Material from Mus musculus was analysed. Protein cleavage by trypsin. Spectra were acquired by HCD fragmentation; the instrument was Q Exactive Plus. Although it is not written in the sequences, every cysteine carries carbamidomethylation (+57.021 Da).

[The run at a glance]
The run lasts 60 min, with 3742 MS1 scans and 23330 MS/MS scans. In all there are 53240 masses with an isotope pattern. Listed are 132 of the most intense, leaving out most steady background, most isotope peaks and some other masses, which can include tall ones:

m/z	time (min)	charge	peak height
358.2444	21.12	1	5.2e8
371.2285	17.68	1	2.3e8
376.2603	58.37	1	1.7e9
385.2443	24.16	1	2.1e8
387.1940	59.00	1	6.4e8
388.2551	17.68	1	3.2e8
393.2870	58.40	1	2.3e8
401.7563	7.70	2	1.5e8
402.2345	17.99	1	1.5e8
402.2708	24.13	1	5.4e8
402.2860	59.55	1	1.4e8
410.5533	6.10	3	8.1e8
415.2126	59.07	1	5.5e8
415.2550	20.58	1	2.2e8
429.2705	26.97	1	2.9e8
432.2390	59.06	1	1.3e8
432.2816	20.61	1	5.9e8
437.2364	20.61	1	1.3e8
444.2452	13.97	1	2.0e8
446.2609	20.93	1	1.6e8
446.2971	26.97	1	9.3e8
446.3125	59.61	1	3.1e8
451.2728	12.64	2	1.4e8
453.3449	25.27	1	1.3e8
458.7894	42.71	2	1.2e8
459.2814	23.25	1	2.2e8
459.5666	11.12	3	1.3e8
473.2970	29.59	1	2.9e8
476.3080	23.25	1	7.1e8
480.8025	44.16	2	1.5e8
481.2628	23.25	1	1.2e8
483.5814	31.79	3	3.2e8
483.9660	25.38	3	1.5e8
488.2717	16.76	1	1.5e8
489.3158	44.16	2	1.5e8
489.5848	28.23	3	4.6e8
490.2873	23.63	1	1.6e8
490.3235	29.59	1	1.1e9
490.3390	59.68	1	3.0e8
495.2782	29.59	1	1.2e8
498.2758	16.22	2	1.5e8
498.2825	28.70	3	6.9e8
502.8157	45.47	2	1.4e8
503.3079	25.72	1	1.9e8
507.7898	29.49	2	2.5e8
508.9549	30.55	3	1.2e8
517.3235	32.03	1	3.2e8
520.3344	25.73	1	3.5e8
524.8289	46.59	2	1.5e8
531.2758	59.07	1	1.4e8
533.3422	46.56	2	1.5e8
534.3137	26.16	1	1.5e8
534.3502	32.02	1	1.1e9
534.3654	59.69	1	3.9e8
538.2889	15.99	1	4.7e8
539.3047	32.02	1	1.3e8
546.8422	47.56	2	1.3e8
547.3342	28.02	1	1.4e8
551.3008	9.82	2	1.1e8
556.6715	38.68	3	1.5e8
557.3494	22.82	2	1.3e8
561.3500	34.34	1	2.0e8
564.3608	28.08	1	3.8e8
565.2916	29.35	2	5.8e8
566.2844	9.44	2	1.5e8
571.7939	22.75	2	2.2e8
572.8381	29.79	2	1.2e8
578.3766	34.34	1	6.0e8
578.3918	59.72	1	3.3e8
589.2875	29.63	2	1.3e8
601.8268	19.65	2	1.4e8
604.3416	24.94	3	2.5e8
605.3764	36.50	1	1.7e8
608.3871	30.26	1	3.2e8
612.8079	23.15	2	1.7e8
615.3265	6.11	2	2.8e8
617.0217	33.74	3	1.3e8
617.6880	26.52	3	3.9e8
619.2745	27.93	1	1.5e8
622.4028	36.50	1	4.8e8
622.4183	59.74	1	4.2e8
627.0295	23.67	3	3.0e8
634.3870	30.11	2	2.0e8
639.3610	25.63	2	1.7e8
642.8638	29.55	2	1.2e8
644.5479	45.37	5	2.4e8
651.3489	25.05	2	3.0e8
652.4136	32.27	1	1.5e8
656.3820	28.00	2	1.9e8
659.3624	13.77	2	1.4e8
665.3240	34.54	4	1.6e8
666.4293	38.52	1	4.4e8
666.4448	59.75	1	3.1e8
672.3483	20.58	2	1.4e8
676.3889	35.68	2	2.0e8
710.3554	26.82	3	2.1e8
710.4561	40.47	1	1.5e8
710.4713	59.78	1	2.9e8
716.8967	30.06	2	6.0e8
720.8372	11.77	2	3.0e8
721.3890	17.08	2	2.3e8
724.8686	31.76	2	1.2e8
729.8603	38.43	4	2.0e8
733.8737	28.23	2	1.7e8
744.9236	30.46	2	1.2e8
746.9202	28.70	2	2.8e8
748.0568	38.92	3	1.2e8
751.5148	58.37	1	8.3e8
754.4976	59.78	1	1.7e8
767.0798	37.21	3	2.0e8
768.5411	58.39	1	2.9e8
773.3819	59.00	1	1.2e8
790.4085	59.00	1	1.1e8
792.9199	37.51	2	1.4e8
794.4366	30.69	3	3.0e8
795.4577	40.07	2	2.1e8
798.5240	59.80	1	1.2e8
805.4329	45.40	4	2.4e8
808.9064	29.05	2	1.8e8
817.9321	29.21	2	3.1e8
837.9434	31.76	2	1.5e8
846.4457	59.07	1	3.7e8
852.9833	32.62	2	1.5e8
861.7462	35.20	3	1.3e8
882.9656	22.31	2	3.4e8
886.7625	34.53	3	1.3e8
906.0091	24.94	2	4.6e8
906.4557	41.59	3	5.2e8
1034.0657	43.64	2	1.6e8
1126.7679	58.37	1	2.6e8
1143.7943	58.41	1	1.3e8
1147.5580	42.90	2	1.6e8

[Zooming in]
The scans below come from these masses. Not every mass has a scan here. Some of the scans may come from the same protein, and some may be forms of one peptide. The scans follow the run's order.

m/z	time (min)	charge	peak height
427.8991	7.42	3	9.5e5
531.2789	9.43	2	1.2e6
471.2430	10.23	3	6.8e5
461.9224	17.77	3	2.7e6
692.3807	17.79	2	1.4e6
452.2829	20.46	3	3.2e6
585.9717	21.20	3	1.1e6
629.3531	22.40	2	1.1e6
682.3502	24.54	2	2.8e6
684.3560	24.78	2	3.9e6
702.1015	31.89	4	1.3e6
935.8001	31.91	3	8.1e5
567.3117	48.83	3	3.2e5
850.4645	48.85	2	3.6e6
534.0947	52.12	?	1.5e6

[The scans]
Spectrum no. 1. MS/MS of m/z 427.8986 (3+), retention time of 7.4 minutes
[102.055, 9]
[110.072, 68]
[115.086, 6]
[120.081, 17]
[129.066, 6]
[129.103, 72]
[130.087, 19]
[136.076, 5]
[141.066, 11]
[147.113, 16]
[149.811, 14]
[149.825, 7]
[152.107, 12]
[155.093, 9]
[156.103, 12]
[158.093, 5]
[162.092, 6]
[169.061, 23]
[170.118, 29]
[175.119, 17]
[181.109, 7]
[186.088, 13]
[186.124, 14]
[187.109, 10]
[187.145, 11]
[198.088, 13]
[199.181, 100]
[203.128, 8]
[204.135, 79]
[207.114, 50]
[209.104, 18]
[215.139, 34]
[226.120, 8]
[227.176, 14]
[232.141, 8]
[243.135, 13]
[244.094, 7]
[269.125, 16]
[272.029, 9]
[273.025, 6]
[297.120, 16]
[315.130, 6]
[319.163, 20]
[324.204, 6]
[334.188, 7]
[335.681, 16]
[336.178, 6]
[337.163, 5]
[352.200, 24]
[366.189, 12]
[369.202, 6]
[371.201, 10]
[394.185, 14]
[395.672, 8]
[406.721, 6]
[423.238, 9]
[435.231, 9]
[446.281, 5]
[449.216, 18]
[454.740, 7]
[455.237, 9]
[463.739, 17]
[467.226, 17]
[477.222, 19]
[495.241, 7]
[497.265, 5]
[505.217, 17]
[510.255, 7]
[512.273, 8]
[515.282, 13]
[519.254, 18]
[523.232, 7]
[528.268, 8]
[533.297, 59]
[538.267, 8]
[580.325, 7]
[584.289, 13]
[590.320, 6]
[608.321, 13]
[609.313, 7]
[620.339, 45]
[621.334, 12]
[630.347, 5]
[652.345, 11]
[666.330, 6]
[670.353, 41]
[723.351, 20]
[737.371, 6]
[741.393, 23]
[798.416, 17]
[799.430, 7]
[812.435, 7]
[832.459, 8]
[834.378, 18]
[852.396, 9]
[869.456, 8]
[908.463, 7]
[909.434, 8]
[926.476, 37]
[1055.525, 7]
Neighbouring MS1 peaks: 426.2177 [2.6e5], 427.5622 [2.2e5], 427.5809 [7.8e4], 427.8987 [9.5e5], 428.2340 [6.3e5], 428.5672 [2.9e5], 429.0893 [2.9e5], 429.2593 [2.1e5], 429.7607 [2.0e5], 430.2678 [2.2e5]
Proposed sequence: IIEGGAAHK[+86.0368]DGK [0.90]
From: Disks large homolog 1 (Dlg1, Q811D0)
Assigned peaks: 102.055 imm(E); 110.072 imm(H); 129.066 int(GA); 129.103 y1-H2O; 130.087 y1-NH3; 147.113 y1; 181.109 int(AH-CO); 186.088 int(GGA); 186.124 y2-H2O; 187.109 y2-NH3; 199.181 a2; 204.135 y2; 209.104 int(AH); 215.139 int(IE-CO); 227.176 b2; 243.135 int(IE); 244.094 int(EGG); 315.130 int(EGGA); 319.163 y3; 324.204 int(HK[+86.0368]-CO); 335.681 y5^2; 337.163 int(GAAH); 352.200 int(HK[+86.0368]); 371.201 y6^2; 406.721 y7^2; 423.238 int(AHK[+86.0368]); 435.231 y8^2; 454.740 y9-H2O^2; 463.739 y9^2; 467.226 int(HK[+86.0368]D); 515.282 y4-H2O; 519.254 y10-H2O^2; 528.268 y10^2; 533.297 y4; 538.267 int(AHK[+86.0368]D); 652.345 y5-H2O; 670.353 y5; 741.393 y6; 812.435 y7; 869.456 y8; 908.463 y9-H2O; 909.434 y9-NH3; 926.476 y9; 1055.525 y10

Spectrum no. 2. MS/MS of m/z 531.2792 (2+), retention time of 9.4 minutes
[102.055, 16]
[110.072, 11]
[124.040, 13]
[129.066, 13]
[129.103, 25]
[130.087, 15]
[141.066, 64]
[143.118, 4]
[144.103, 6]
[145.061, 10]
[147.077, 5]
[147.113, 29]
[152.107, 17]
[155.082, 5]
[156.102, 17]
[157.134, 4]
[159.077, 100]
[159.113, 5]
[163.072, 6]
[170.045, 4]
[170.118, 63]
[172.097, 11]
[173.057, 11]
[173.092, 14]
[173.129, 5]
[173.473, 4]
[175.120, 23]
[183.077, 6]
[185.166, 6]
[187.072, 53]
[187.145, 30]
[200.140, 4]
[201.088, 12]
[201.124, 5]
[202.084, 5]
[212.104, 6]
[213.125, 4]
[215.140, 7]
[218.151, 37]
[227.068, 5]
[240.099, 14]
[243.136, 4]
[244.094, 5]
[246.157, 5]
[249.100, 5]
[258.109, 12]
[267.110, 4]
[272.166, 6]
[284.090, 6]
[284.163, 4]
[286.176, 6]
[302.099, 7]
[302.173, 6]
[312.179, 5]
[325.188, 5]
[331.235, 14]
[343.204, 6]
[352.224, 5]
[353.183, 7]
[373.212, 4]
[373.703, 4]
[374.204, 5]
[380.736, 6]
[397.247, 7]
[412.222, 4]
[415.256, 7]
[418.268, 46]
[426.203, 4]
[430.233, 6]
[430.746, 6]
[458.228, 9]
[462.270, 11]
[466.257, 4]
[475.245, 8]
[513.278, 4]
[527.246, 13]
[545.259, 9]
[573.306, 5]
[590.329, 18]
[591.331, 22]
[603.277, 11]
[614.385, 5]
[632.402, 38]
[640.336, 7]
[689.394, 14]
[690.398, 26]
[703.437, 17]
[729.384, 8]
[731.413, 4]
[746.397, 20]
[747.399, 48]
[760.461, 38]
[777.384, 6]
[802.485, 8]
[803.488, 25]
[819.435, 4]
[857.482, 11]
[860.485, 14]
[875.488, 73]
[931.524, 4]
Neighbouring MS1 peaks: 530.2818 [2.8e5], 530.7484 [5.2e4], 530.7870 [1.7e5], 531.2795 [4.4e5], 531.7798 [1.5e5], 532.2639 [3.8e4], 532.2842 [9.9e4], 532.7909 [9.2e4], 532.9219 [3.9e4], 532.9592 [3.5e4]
Proposed sequence: GEDGAK[+86.0368]SIAK [0.90]
From: Adenylate kinase isoenzyme 5 (Ak5, Q920P5)
Assigned peaks: 102.055 imm(E); 129.103 y1-H2O; 130.087 y1-NH3; 147.113 y1; 159.077 a2; 187.072 b2; 200.140 y2-H2O; 201.124 y2-NH3; 218.151 y2; 244.094 int(DGA); 284.090 b3-H2O; 302.099 b3; 331.235 y3; 352.224 y6^2; 373.212 int(AK[+86.0368]S); 380.736 y7^2; 397.247 int(K[+86.0368]SI-H2O); 415.256 int(K[+86.0368]SI); 418.268 y4; 430.233 int(GAK[+86.0368]S); 458.228 b9^2; 614.385 y5-H2O; 632.402 y5; 703.437 y6; 760.461 y7; 857.482 y8-H2O; 875.488 y8

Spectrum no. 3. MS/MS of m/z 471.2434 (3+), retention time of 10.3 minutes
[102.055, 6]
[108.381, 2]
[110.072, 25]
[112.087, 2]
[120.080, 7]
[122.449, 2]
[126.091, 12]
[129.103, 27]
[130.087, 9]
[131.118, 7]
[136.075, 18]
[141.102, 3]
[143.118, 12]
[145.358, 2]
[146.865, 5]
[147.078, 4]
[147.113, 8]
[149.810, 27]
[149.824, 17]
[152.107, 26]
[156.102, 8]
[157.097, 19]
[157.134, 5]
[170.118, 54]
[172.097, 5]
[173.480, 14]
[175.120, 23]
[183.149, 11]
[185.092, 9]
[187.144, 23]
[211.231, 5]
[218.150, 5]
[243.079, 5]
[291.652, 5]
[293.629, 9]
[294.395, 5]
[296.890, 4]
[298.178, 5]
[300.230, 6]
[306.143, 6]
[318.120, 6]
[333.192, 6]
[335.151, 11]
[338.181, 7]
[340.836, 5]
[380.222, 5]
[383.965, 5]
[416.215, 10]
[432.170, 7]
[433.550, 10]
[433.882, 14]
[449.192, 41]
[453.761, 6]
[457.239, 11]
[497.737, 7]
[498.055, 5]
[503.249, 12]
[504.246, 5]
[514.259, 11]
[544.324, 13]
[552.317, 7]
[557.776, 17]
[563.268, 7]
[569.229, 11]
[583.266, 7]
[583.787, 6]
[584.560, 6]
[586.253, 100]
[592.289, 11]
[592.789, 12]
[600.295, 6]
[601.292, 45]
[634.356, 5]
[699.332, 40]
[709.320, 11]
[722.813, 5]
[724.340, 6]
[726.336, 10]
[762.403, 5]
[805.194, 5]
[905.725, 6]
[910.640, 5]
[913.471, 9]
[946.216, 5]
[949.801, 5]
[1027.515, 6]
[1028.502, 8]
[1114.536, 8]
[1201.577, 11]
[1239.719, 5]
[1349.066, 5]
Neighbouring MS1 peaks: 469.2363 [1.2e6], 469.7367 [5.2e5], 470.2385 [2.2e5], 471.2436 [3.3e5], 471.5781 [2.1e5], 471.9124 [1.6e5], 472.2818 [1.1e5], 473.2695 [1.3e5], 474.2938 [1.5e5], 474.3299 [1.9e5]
Proposed sequence: LPSSNK[+86.0368]IHNCR [0.90]
From: Mitochondrial amidoxime reducing component 2 (Mtarc2, Q922Q1)
Assigned peaks: 110.072 imm(H); 112.087 imm(R-NH3); 157.097 int(PS-CO); 175.120 y1; 183.149 a2; 185.092 int(PS); 293.629 y4^2; 298.178 b3; 318.120 y2-NH3; 335.151 y2; 416.215 int(SNK[+86.0368]); 432.170 y3-NH3; 433.550 y10^3; 433.882 y10^3+i; 449.192 y3; 457.239 y6^2; 503.249 int(SSNK[+86.0368]); 514.259 y7^2; 557.776 y8^2; 569.229 y4-NH3; 586.253 y4; 592.289 y9-H2O^2; 592.789 y9-H2O^2+i; 601.292 y9^2; 699.332 y5; 913.471 y6; 1027.515 y7; 1114.536 y8; 1201.577 y9

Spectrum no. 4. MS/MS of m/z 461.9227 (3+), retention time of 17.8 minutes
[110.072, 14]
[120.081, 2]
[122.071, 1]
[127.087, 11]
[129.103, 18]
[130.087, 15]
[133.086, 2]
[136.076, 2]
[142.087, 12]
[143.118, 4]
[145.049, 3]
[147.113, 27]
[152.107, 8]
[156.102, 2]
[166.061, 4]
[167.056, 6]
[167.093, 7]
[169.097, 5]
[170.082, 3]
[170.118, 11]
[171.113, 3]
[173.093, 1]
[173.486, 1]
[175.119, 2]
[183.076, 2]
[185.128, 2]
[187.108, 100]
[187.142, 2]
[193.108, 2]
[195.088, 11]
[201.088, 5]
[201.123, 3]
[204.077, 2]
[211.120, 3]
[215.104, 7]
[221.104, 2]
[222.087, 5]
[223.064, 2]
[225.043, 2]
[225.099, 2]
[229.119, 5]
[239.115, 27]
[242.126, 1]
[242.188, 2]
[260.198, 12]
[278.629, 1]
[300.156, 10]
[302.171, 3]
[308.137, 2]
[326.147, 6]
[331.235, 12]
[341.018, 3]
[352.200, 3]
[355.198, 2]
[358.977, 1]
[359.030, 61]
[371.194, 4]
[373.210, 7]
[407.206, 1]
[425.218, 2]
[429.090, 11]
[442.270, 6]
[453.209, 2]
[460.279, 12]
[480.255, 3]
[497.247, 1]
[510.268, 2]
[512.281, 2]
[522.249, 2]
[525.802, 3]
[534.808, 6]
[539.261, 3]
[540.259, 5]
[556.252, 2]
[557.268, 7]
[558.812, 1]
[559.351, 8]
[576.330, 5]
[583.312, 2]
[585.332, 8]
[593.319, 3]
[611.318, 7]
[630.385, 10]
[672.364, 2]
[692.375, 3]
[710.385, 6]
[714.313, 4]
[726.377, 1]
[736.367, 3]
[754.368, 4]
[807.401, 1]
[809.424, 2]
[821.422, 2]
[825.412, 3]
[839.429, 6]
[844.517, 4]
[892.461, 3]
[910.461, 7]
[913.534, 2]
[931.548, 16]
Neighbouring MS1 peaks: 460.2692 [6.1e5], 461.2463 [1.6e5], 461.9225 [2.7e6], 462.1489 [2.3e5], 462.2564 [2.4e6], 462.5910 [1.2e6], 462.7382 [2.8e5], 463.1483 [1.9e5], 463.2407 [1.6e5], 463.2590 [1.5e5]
Proposed sequence: DVTHSK[+86.0368]AVEALK [0.90]
From: Disks large homolog 1 (Dlg1, Q811D0)
Assigned peaks: 110.072 imm(H); 129.103 y1-H2O; 130.087 y1-NH3; 143.118 int(AV-CO); 147.113 y1; 171.113 int(AV); 173.093 int(EA-CO); 183.076 int(EA-H2O); 185.128 int(AL); 187.108 a2; 201.088 int(EA); 201.123 int(VT); 211.120 int(TH-CO); 215.104 b2; 221.104 int(TH-H2O); 225.099 int(HS); 229.119 int(VE); 239.115 int(TH); 242.188 y2-H2O; 260.198 y2; 300.156 int(AVE); 302.171 int(SK[+86.0368]); 308.137 int(THS-H2O); 326.147 int(THS); 331.235 y3; 355.198 int(SK[+86.0368]A-H2O); 371.194 int(AVEA); 373.210 int(SK[+86.0368]A); 425.218 a4; 442.270 y4-H2O; 453.209 b4; 460.279 y4; 510.268 int(HSK[+86.0368]A); 525.802 y9-H2O^2; 534.808 y9^2; 559.351 y5; 576.330 y10-H2O^2; 585.332 y10^2; 630.385 y6; 692.375 p^2; 726.377 a6; 736.367 b6-H2O; 754.368 b6; 807.401 b7-H2O; 825.412 b7; 844.517 y7; 913.534 y8-H2O; 931.548 y8

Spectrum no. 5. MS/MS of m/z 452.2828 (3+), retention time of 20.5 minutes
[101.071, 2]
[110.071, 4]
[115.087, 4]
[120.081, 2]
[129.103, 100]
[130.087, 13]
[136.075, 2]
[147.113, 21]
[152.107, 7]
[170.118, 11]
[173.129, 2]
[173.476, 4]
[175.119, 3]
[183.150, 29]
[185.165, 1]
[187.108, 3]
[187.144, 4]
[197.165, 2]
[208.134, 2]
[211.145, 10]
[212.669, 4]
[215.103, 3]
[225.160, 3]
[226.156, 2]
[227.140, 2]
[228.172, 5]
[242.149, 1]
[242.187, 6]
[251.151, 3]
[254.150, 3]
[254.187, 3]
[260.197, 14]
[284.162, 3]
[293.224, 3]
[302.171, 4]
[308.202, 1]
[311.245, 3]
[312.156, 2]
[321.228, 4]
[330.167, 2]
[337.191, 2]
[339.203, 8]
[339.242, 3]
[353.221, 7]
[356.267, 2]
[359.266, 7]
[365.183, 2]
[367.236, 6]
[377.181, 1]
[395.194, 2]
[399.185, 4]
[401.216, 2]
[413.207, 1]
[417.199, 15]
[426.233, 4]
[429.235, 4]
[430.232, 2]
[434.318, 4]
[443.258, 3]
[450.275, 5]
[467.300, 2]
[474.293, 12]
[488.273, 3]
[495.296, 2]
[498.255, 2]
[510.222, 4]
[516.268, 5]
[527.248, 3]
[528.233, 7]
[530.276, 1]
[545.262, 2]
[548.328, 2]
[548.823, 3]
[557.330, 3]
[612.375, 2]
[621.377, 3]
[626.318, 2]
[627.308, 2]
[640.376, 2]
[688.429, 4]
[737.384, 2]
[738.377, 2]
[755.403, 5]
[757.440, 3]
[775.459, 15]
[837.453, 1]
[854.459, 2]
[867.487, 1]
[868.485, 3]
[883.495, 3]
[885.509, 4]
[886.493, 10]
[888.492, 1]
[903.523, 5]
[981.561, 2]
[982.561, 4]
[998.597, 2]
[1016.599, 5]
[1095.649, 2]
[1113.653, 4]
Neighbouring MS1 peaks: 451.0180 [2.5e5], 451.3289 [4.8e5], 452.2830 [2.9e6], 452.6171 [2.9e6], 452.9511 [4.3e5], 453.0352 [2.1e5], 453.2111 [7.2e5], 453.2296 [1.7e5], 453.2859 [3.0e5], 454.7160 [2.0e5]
Proposed sequence: IKPLQSK[+86.0368]DVLK [0.90]
From: SH3-containing GRB2-like protein 3-interacting protein 1 (Sgip1, Q8VD37)
Assigned peaks: 101.071 imm(Q); 129.103 y1-H2O; 130.087 y1-NH3; 147.113 y1; 225.160 b2-NH3; 242.187 b2; 260.197 y2; 311.245 a3; 321.228 b3-H2O; 339.203 int(PLQ); 339.242 b3; 359.266 y3; 417.199 int(SK[+86.0368]D); 426.233 int(PLQS); 429.235 int(K[+86.0368]DV); 430.232 int(QSK[+86.0368]); 434.318 b4-H2O; 443.258 y7-H2O^2; 467.300 int(KPLQ); 474.293 y4; 516.268 int(SK[+86.0368]DV); 545.262 int(QSK[+86.0368]D); 548.328 b9^2; 548.823 y9-NH3^2; 557.330 y9^2; 612.375 y10-H2O^2; 621.377 y10^2; 688.429 y5; 757.440 y6-H2O; 775.459 y6; 885.509 y7-H2O; 886.493 y7-NH3; 903.523 y7; 998.597 y8-H2O; 1016.599 y8; 1095.649 b9; 1113.653 y9

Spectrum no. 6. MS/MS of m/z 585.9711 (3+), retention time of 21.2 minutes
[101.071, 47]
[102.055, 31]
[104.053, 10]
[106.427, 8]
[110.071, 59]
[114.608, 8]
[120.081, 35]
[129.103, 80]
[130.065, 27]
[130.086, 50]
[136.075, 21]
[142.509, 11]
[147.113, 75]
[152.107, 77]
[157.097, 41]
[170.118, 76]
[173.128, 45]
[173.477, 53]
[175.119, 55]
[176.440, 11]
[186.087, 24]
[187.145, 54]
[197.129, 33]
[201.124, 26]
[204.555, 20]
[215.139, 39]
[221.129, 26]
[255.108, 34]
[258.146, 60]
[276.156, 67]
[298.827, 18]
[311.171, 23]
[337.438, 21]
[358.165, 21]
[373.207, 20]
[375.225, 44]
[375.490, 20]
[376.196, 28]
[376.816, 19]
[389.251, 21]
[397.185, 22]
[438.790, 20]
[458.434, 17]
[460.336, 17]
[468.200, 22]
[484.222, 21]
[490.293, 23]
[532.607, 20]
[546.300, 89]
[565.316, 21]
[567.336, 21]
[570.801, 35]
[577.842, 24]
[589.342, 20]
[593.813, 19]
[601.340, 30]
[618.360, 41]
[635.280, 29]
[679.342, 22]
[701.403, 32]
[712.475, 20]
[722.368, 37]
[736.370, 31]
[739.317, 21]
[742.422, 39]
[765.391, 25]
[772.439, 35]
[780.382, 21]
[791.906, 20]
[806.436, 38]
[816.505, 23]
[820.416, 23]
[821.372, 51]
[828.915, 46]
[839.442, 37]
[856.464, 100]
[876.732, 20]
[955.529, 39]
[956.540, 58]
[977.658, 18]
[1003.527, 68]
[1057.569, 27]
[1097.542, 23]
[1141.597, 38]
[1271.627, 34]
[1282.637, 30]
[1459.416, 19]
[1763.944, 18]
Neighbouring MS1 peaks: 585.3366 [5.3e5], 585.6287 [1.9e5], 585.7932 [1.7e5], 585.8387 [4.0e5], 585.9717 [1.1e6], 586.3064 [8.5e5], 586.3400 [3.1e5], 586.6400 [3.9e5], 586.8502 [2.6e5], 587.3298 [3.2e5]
Proposed sequence: VGQSIMHGK[+86.0368]DLEVEK [0.80] / another sequence or form [0.20]
From: Adenylate cyclase type 9 (Adcy9, P51830), if the peptide is right
Assigned peaks: 101.071 imm(Q); 102.055 imm(E); 104.053 imm(M); 110.071 imm(H); 129.103 a2; 130.086 y1-NH3; 147.113 y1; 157.097 b2; 258.146 y2-H2O; 276.156 y2; 375.225 y3; 397.185 b8-NH3^2; 570.801 y9^2; 736.370 y12^2; 828.915 y14^2; 1003.527 y8; 1271.627 y10

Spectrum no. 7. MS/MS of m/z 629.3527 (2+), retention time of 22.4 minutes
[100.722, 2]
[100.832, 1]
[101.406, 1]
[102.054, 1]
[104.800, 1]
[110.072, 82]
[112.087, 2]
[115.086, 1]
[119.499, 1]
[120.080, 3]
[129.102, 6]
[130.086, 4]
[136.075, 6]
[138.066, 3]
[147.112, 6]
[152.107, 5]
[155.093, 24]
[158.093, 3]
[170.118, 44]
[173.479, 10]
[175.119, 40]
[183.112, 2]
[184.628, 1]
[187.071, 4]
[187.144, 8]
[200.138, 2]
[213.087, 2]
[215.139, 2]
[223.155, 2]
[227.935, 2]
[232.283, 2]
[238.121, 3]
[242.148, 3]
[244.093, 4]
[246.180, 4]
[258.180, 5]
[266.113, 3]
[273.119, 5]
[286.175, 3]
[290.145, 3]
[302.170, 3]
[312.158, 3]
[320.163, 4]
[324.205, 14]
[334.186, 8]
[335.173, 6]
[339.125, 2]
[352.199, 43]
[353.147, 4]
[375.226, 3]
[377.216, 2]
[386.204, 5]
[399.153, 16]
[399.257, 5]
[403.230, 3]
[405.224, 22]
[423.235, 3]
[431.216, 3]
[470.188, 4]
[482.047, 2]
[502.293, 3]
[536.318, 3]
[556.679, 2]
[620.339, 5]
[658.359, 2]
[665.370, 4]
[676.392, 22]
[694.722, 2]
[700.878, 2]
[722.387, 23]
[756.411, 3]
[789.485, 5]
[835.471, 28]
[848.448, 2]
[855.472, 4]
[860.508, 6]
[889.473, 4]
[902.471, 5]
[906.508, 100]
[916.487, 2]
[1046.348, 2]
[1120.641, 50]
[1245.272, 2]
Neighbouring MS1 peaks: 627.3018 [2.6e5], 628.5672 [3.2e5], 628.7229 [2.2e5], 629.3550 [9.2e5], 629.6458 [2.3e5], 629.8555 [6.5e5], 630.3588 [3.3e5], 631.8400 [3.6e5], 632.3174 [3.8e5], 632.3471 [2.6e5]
Proposed sequence: HK[+86.0368]ALGYVLDR [0.90]
From: Inositol polyphosphate-5-phosphatase A (Inpp5a, Q7TNC9)
Assigned peaks: 110.072 imm(H); 112.087 imm(R-NH3); 136.075 imm(Y); 158.093 y1-NH3; 175.119 y1; 242.148 int(ALG); 258.180 int(K[+86.0368]A-CO); 273.119 y2-NH3; 286.175 int(K[+86.0368]A); 290.145 y2; 320.163 int(GYV); 324.205 a2; 334.186 b2-H2O; 335.173 b2-NH3; 352.199 b2; 386.204 y3-NH3; 403.230 y3; 405.224 b3-H2O; 423.235 b3; 502.293 y4; 536.318 b4; 620.339 p-H2O^2; 665.370 y5; 722.387 y6; 756.411 b6; 835.471 y7; 855.472 b7; 889.473 y8-NH3; 906.508 y8; 1120.641 y9

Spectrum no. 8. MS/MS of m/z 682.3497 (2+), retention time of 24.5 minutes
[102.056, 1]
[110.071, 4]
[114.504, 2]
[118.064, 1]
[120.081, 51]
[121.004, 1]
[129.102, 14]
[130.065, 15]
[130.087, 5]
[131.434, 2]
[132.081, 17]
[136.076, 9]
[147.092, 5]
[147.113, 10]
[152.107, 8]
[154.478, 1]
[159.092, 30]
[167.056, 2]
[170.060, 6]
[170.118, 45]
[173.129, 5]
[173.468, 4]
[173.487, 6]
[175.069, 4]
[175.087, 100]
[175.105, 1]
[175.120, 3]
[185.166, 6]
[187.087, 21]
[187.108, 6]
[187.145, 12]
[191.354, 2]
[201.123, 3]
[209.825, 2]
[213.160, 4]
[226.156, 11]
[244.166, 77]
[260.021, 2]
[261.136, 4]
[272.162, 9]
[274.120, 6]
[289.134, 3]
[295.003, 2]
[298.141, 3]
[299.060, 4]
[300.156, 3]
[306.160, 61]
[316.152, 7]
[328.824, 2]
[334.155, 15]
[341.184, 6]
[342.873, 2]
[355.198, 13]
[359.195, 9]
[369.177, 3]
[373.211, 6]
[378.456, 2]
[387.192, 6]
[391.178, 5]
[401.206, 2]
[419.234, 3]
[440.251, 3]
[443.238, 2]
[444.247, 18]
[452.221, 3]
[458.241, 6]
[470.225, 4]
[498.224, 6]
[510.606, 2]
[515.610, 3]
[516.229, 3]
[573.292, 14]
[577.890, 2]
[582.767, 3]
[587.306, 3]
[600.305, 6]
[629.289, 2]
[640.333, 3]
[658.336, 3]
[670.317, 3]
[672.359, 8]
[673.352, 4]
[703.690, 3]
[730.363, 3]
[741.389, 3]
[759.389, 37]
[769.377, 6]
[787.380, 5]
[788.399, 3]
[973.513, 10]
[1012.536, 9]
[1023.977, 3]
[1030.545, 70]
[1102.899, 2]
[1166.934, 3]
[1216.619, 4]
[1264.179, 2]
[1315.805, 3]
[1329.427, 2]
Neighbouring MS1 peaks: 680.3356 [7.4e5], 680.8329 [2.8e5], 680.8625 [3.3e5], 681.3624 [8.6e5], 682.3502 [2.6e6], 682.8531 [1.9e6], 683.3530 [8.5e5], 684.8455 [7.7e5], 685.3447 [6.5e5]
Proposed sequence: FWGK[+86.0368]SVEAEPK [0.90]
From: Oxysterol-binding protein-related protein 1 (Osbpl1a, Q91XL9)
Assigned peaks: 102.056 imm(E); 120.081 imm(F); 129.102 y1-H2O; 130.087 y1-NH3; 147.113 y1; 159.092 imm(W); 187.108 int(SV); 226.156 y2-H2O; 244.166 y2; 272.162 int(GK[+86.0368]); 298.141 int(AEP); 300.156 int(VEA); 306.160 a2; 316.152 int(SVE); 334.155 b2; 341.184 int(GK[+86.0368]S-H2O); 355.198 y3-H2O; 359.195 int(GK[+86.0368]S); 373.211 y3; 391.178 b3; 444.247 y4; 452.221 b7-NH3^2; 458.241 int(WGK[+86.0368]); 573.292 y5; 587.306 b4-H2O; 600.305 y10-NH3^2; 672.359 y6; 673.352 p-H2O^2; 759.389 y7; 973.513 y8; 1012.536 y9-H2O; 1030.545 y9; 1216.619 y10

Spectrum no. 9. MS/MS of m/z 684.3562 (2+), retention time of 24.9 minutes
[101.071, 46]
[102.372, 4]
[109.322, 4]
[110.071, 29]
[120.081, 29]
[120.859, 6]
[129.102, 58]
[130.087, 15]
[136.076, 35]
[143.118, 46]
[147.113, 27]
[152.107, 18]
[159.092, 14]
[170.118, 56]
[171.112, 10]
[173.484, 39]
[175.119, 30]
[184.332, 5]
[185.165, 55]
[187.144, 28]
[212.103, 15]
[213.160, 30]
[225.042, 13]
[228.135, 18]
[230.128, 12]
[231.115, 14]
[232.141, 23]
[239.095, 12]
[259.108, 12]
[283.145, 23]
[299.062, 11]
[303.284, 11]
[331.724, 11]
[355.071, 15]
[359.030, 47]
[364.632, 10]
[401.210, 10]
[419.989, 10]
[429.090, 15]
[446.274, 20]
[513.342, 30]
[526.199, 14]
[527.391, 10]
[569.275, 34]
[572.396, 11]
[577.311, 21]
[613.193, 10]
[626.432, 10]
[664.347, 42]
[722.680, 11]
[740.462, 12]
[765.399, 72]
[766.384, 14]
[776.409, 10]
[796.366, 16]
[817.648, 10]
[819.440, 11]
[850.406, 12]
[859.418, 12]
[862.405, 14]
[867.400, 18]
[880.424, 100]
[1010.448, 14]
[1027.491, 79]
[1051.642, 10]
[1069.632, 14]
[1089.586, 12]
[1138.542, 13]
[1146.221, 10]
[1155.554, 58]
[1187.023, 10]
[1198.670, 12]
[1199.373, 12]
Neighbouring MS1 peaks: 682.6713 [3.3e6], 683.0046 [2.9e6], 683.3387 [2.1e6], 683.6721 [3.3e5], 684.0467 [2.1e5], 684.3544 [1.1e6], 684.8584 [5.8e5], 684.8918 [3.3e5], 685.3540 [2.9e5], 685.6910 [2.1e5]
Proposed sequence: LVQFDTSMK[+86.0368]GR [0.90]
From: Mitochondrial amidoxime reducing component 2 (Mtarc2, Q922Q1)
Assigned peaks: 101.071 imm(Q); 120.081 imm(F); 175.119 y1; 185.165 a2; 213.160 b2; 232.141 y2; 446.274 y3; 569.275 y9-H2O^2; 577.311 y4; 664.347 y5; 765.399 y6; 862.405 y7-H2O; 880.424 y7; 1027.491 y8; 1155.554 y9

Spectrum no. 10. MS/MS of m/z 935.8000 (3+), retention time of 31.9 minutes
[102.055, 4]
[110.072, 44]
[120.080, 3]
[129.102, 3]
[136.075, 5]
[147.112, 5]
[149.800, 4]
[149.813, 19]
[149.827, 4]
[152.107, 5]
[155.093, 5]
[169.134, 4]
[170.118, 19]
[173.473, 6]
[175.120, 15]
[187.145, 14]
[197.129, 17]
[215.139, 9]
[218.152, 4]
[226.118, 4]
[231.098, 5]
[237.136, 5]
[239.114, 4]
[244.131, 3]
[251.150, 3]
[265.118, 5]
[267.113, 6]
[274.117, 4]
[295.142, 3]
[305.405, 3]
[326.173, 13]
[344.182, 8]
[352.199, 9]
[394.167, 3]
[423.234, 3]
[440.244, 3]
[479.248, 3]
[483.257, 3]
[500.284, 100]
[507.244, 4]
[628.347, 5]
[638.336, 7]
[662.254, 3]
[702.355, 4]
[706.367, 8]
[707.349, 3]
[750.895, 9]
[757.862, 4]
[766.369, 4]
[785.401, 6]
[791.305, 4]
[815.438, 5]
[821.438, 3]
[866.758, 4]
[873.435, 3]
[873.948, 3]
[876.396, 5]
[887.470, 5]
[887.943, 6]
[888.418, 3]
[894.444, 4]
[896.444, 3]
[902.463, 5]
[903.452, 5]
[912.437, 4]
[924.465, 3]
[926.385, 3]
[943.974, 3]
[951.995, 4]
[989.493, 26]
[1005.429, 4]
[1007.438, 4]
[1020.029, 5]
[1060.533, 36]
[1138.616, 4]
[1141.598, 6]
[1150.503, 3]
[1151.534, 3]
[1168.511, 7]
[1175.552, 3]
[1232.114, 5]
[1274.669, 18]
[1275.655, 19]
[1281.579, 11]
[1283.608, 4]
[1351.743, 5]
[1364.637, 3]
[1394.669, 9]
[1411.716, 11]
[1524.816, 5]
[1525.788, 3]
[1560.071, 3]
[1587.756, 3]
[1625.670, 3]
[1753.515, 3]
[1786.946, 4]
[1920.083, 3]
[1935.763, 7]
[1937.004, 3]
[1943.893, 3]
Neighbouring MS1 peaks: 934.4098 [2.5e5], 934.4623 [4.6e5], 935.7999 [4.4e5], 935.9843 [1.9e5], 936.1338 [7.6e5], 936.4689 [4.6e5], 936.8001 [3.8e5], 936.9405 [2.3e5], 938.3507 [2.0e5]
Proposed sequence: LTEYMEHTYLIHK[+86.0368]ASSLSDPVER [0.90]
From: Oxysterol-binding protein-related protein 1 (Osbpl1a, Q91XL9)
Assigned peaks: 102.055 imm(E); 110.072 imm(H); 136.075 imm(Y); 175.120 y1; 187.145 a2; 197.129 b2-H2O; 215.139 b2; 231.098 int(TE); 239.114 int(HT); 251.150 int(IH); 265.118 int(TY); 326.173 b3-H2O; 344.182 b3; 352.199 int(HK[+86.0368]); 423.234 int(HK[+86.0368]A); 483.257 y4-NH3; 500.284 y4; 507.244 b4; 702.355 y6; 706.367 y12^2; 766.369 b12^2; 815.438 y7; 873.435 b13^2; 902.463 y8; 989.493 y9; 1005.429 b8; 1020.029 y17^2; 1060.533 y10; 1150.503 b9-H2O; 1168.511 b9; 1274.669 y11; 1281.579 b10; 1394.669 b11; 1411.716 y12; 1524.816 y13

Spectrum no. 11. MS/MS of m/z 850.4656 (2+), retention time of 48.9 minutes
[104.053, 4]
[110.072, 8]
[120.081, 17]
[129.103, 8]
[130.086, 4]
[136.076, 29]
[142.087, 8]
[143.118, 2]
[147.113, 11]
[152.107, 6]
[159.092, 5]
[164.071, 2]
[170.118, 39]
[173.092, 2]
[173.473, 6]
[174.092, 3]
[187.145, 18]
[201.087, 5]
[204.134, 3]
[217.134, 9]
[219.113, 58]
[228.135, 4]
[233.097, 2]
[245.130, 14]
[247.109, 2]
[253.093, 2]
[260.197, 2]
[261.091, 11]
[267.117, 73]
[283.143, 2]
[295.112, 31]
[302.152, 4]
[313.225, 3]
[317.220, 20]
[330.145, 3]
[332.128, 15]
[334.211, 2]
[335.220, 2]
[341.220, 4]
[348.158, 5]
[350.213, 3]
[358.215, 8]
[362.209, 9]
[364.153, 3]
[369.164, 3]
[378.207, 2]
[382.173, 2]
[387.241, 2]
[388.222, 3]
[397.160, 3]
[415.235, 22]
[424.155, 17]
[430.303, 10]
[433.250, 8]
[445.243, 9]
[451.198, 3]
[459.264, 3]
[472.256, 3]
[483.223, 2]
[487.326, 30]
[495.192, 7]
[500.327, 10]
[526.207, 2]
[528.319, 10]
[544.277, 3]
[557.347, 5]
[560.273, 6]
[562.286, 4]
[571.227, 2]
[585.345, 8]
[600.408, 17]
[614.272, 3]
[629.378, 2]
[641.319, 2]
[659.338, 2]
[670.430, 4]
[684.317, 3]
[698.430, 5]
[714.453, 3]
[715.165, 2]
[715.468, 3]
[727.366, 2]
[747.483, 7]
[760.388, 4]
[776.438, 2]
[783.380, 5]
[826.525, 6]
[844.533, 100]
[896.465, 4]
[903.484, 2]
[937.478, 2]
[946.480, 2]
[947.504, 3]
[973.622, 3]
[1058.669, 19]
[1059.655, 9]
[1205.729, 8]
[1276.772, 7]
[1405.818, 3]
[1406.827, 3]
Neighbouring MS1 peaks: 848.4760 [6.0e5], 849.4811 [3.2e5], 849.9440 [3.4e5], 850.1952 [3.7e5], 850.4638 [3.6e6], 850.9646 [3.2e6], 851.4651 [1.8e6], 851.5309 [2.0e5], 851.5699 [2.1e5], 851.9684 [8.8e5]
Proposed sequence: YMEAFK[+86.0368]PFLGIGLK [0.90]
From: Importin subunit beta-1 (Kpnb1, P70168)
Assigned peaks: 104.053 imm(M); 120.081 imm(F); 129.103 y1-H2O; 130.086 y1-NH3; 136.076 imm(Y); 147.113 y1; 173.092 int(EA-CO); 201.087 int(EA); 217.134 int(PF-CO); 219.113 int(AF); 228.135 int(GIG); 233.097 int(ME-CO); 245.130 int(PF); 260.197 y2; 261.091 int(ME); 267.117 a2; 295.112 b2; 317.220 y3; 330.145 int(EAF-H2O); 332.128 int(MEA); 341.220 int(LGIG); 348.158 int(EAF); 358.215 int(PFL); 362.209 int(FK[+86.0368]); 415.235 int(PFLG); 424.155 b3; 430.303 y4; 459.264 int(FK[+86.0368]P); 487.326 y5; 495.192 b4; 528.319 int(PFLGI); 562.286 int(EAFK[+86.0368]); 585.345 int(PFLGIG); 600.408 y6; 747.483 y7; 844.533 y8; 1058.669 y9; 1205.729 y10; 1276.772 y11; 1405.818 y12; 1406.827 y12+i

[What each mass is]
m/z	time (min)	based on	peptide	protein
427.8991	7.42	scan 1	IIEGGAAHK[+86.0368]DGK	Dlg1
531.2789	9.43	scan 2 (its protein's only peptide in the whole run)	GEDGAK[+86.0368]SIAK	Ak5 (rests on one peptide)
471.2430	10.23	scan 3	LPSSNK[+86.0368]IHNCR	Mtarc2
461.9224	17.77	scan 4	DVTHSK[+86.0368]AVEALK	Dlg1
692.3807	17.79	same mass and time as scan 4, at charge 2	DVTHSK[+86.0368]AVEALK	Dlg1
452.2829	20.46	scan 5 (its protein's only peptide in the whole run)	IKPLQSK[+86.0368]DVLK	Sgip1 (rests on one peptide)
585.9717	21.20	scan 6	VGQSIMHGK[+86.0368]DLEVEK (uncertain)	Adcy9, if the peptide is right
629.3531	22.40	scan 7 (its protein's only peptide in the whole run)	HK[+86.0368]ALGYVLDR	Inpp5a (rests on one peptide)
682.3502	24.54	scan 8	FWGK[+86.0368]SVEAEPK	Osbpl1a
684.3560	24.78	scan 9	LVQFDTSMK[+86.0368]GR	Mtarc2
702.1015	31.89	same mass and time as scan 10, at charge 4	LTEYMEHTYLIHK[+86.0368]ASSLSDPVER	Osbpl1a
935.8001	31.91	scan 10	LTEYMEHTYLIHK[+86.0368]ASSLSDPVER	Osbpl1a
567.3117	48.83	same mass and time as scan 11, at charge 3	YMEAFK[+86.0368]PFLGIGLK	Kpnb1
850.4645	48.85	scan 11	YMEAFK[+86.0368]PFLGIGLK	Kpnb1
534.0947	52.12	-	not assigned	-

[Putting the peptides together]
- Scans 1 and 4: 2 peptides of Disks large homolog 1 (Dlg1, Q811D0). These scans cover residues 286-297 and 353-364 of its 905 residues.
- Scans 3 and 9: 2 peptides of Mitochondrial amidoxime reducing component 2 (Mtarc2, Q922Q1). These scans cover residues 139-149 and 179-189 of its 338 residues.
- Scans 8 and 10: 2 peptides of Oxysterol-binding protein-related protein 1 (Osbpl1a, Q91XL9). These scans cover residues 580-602 and 679-689 of its 950 residues.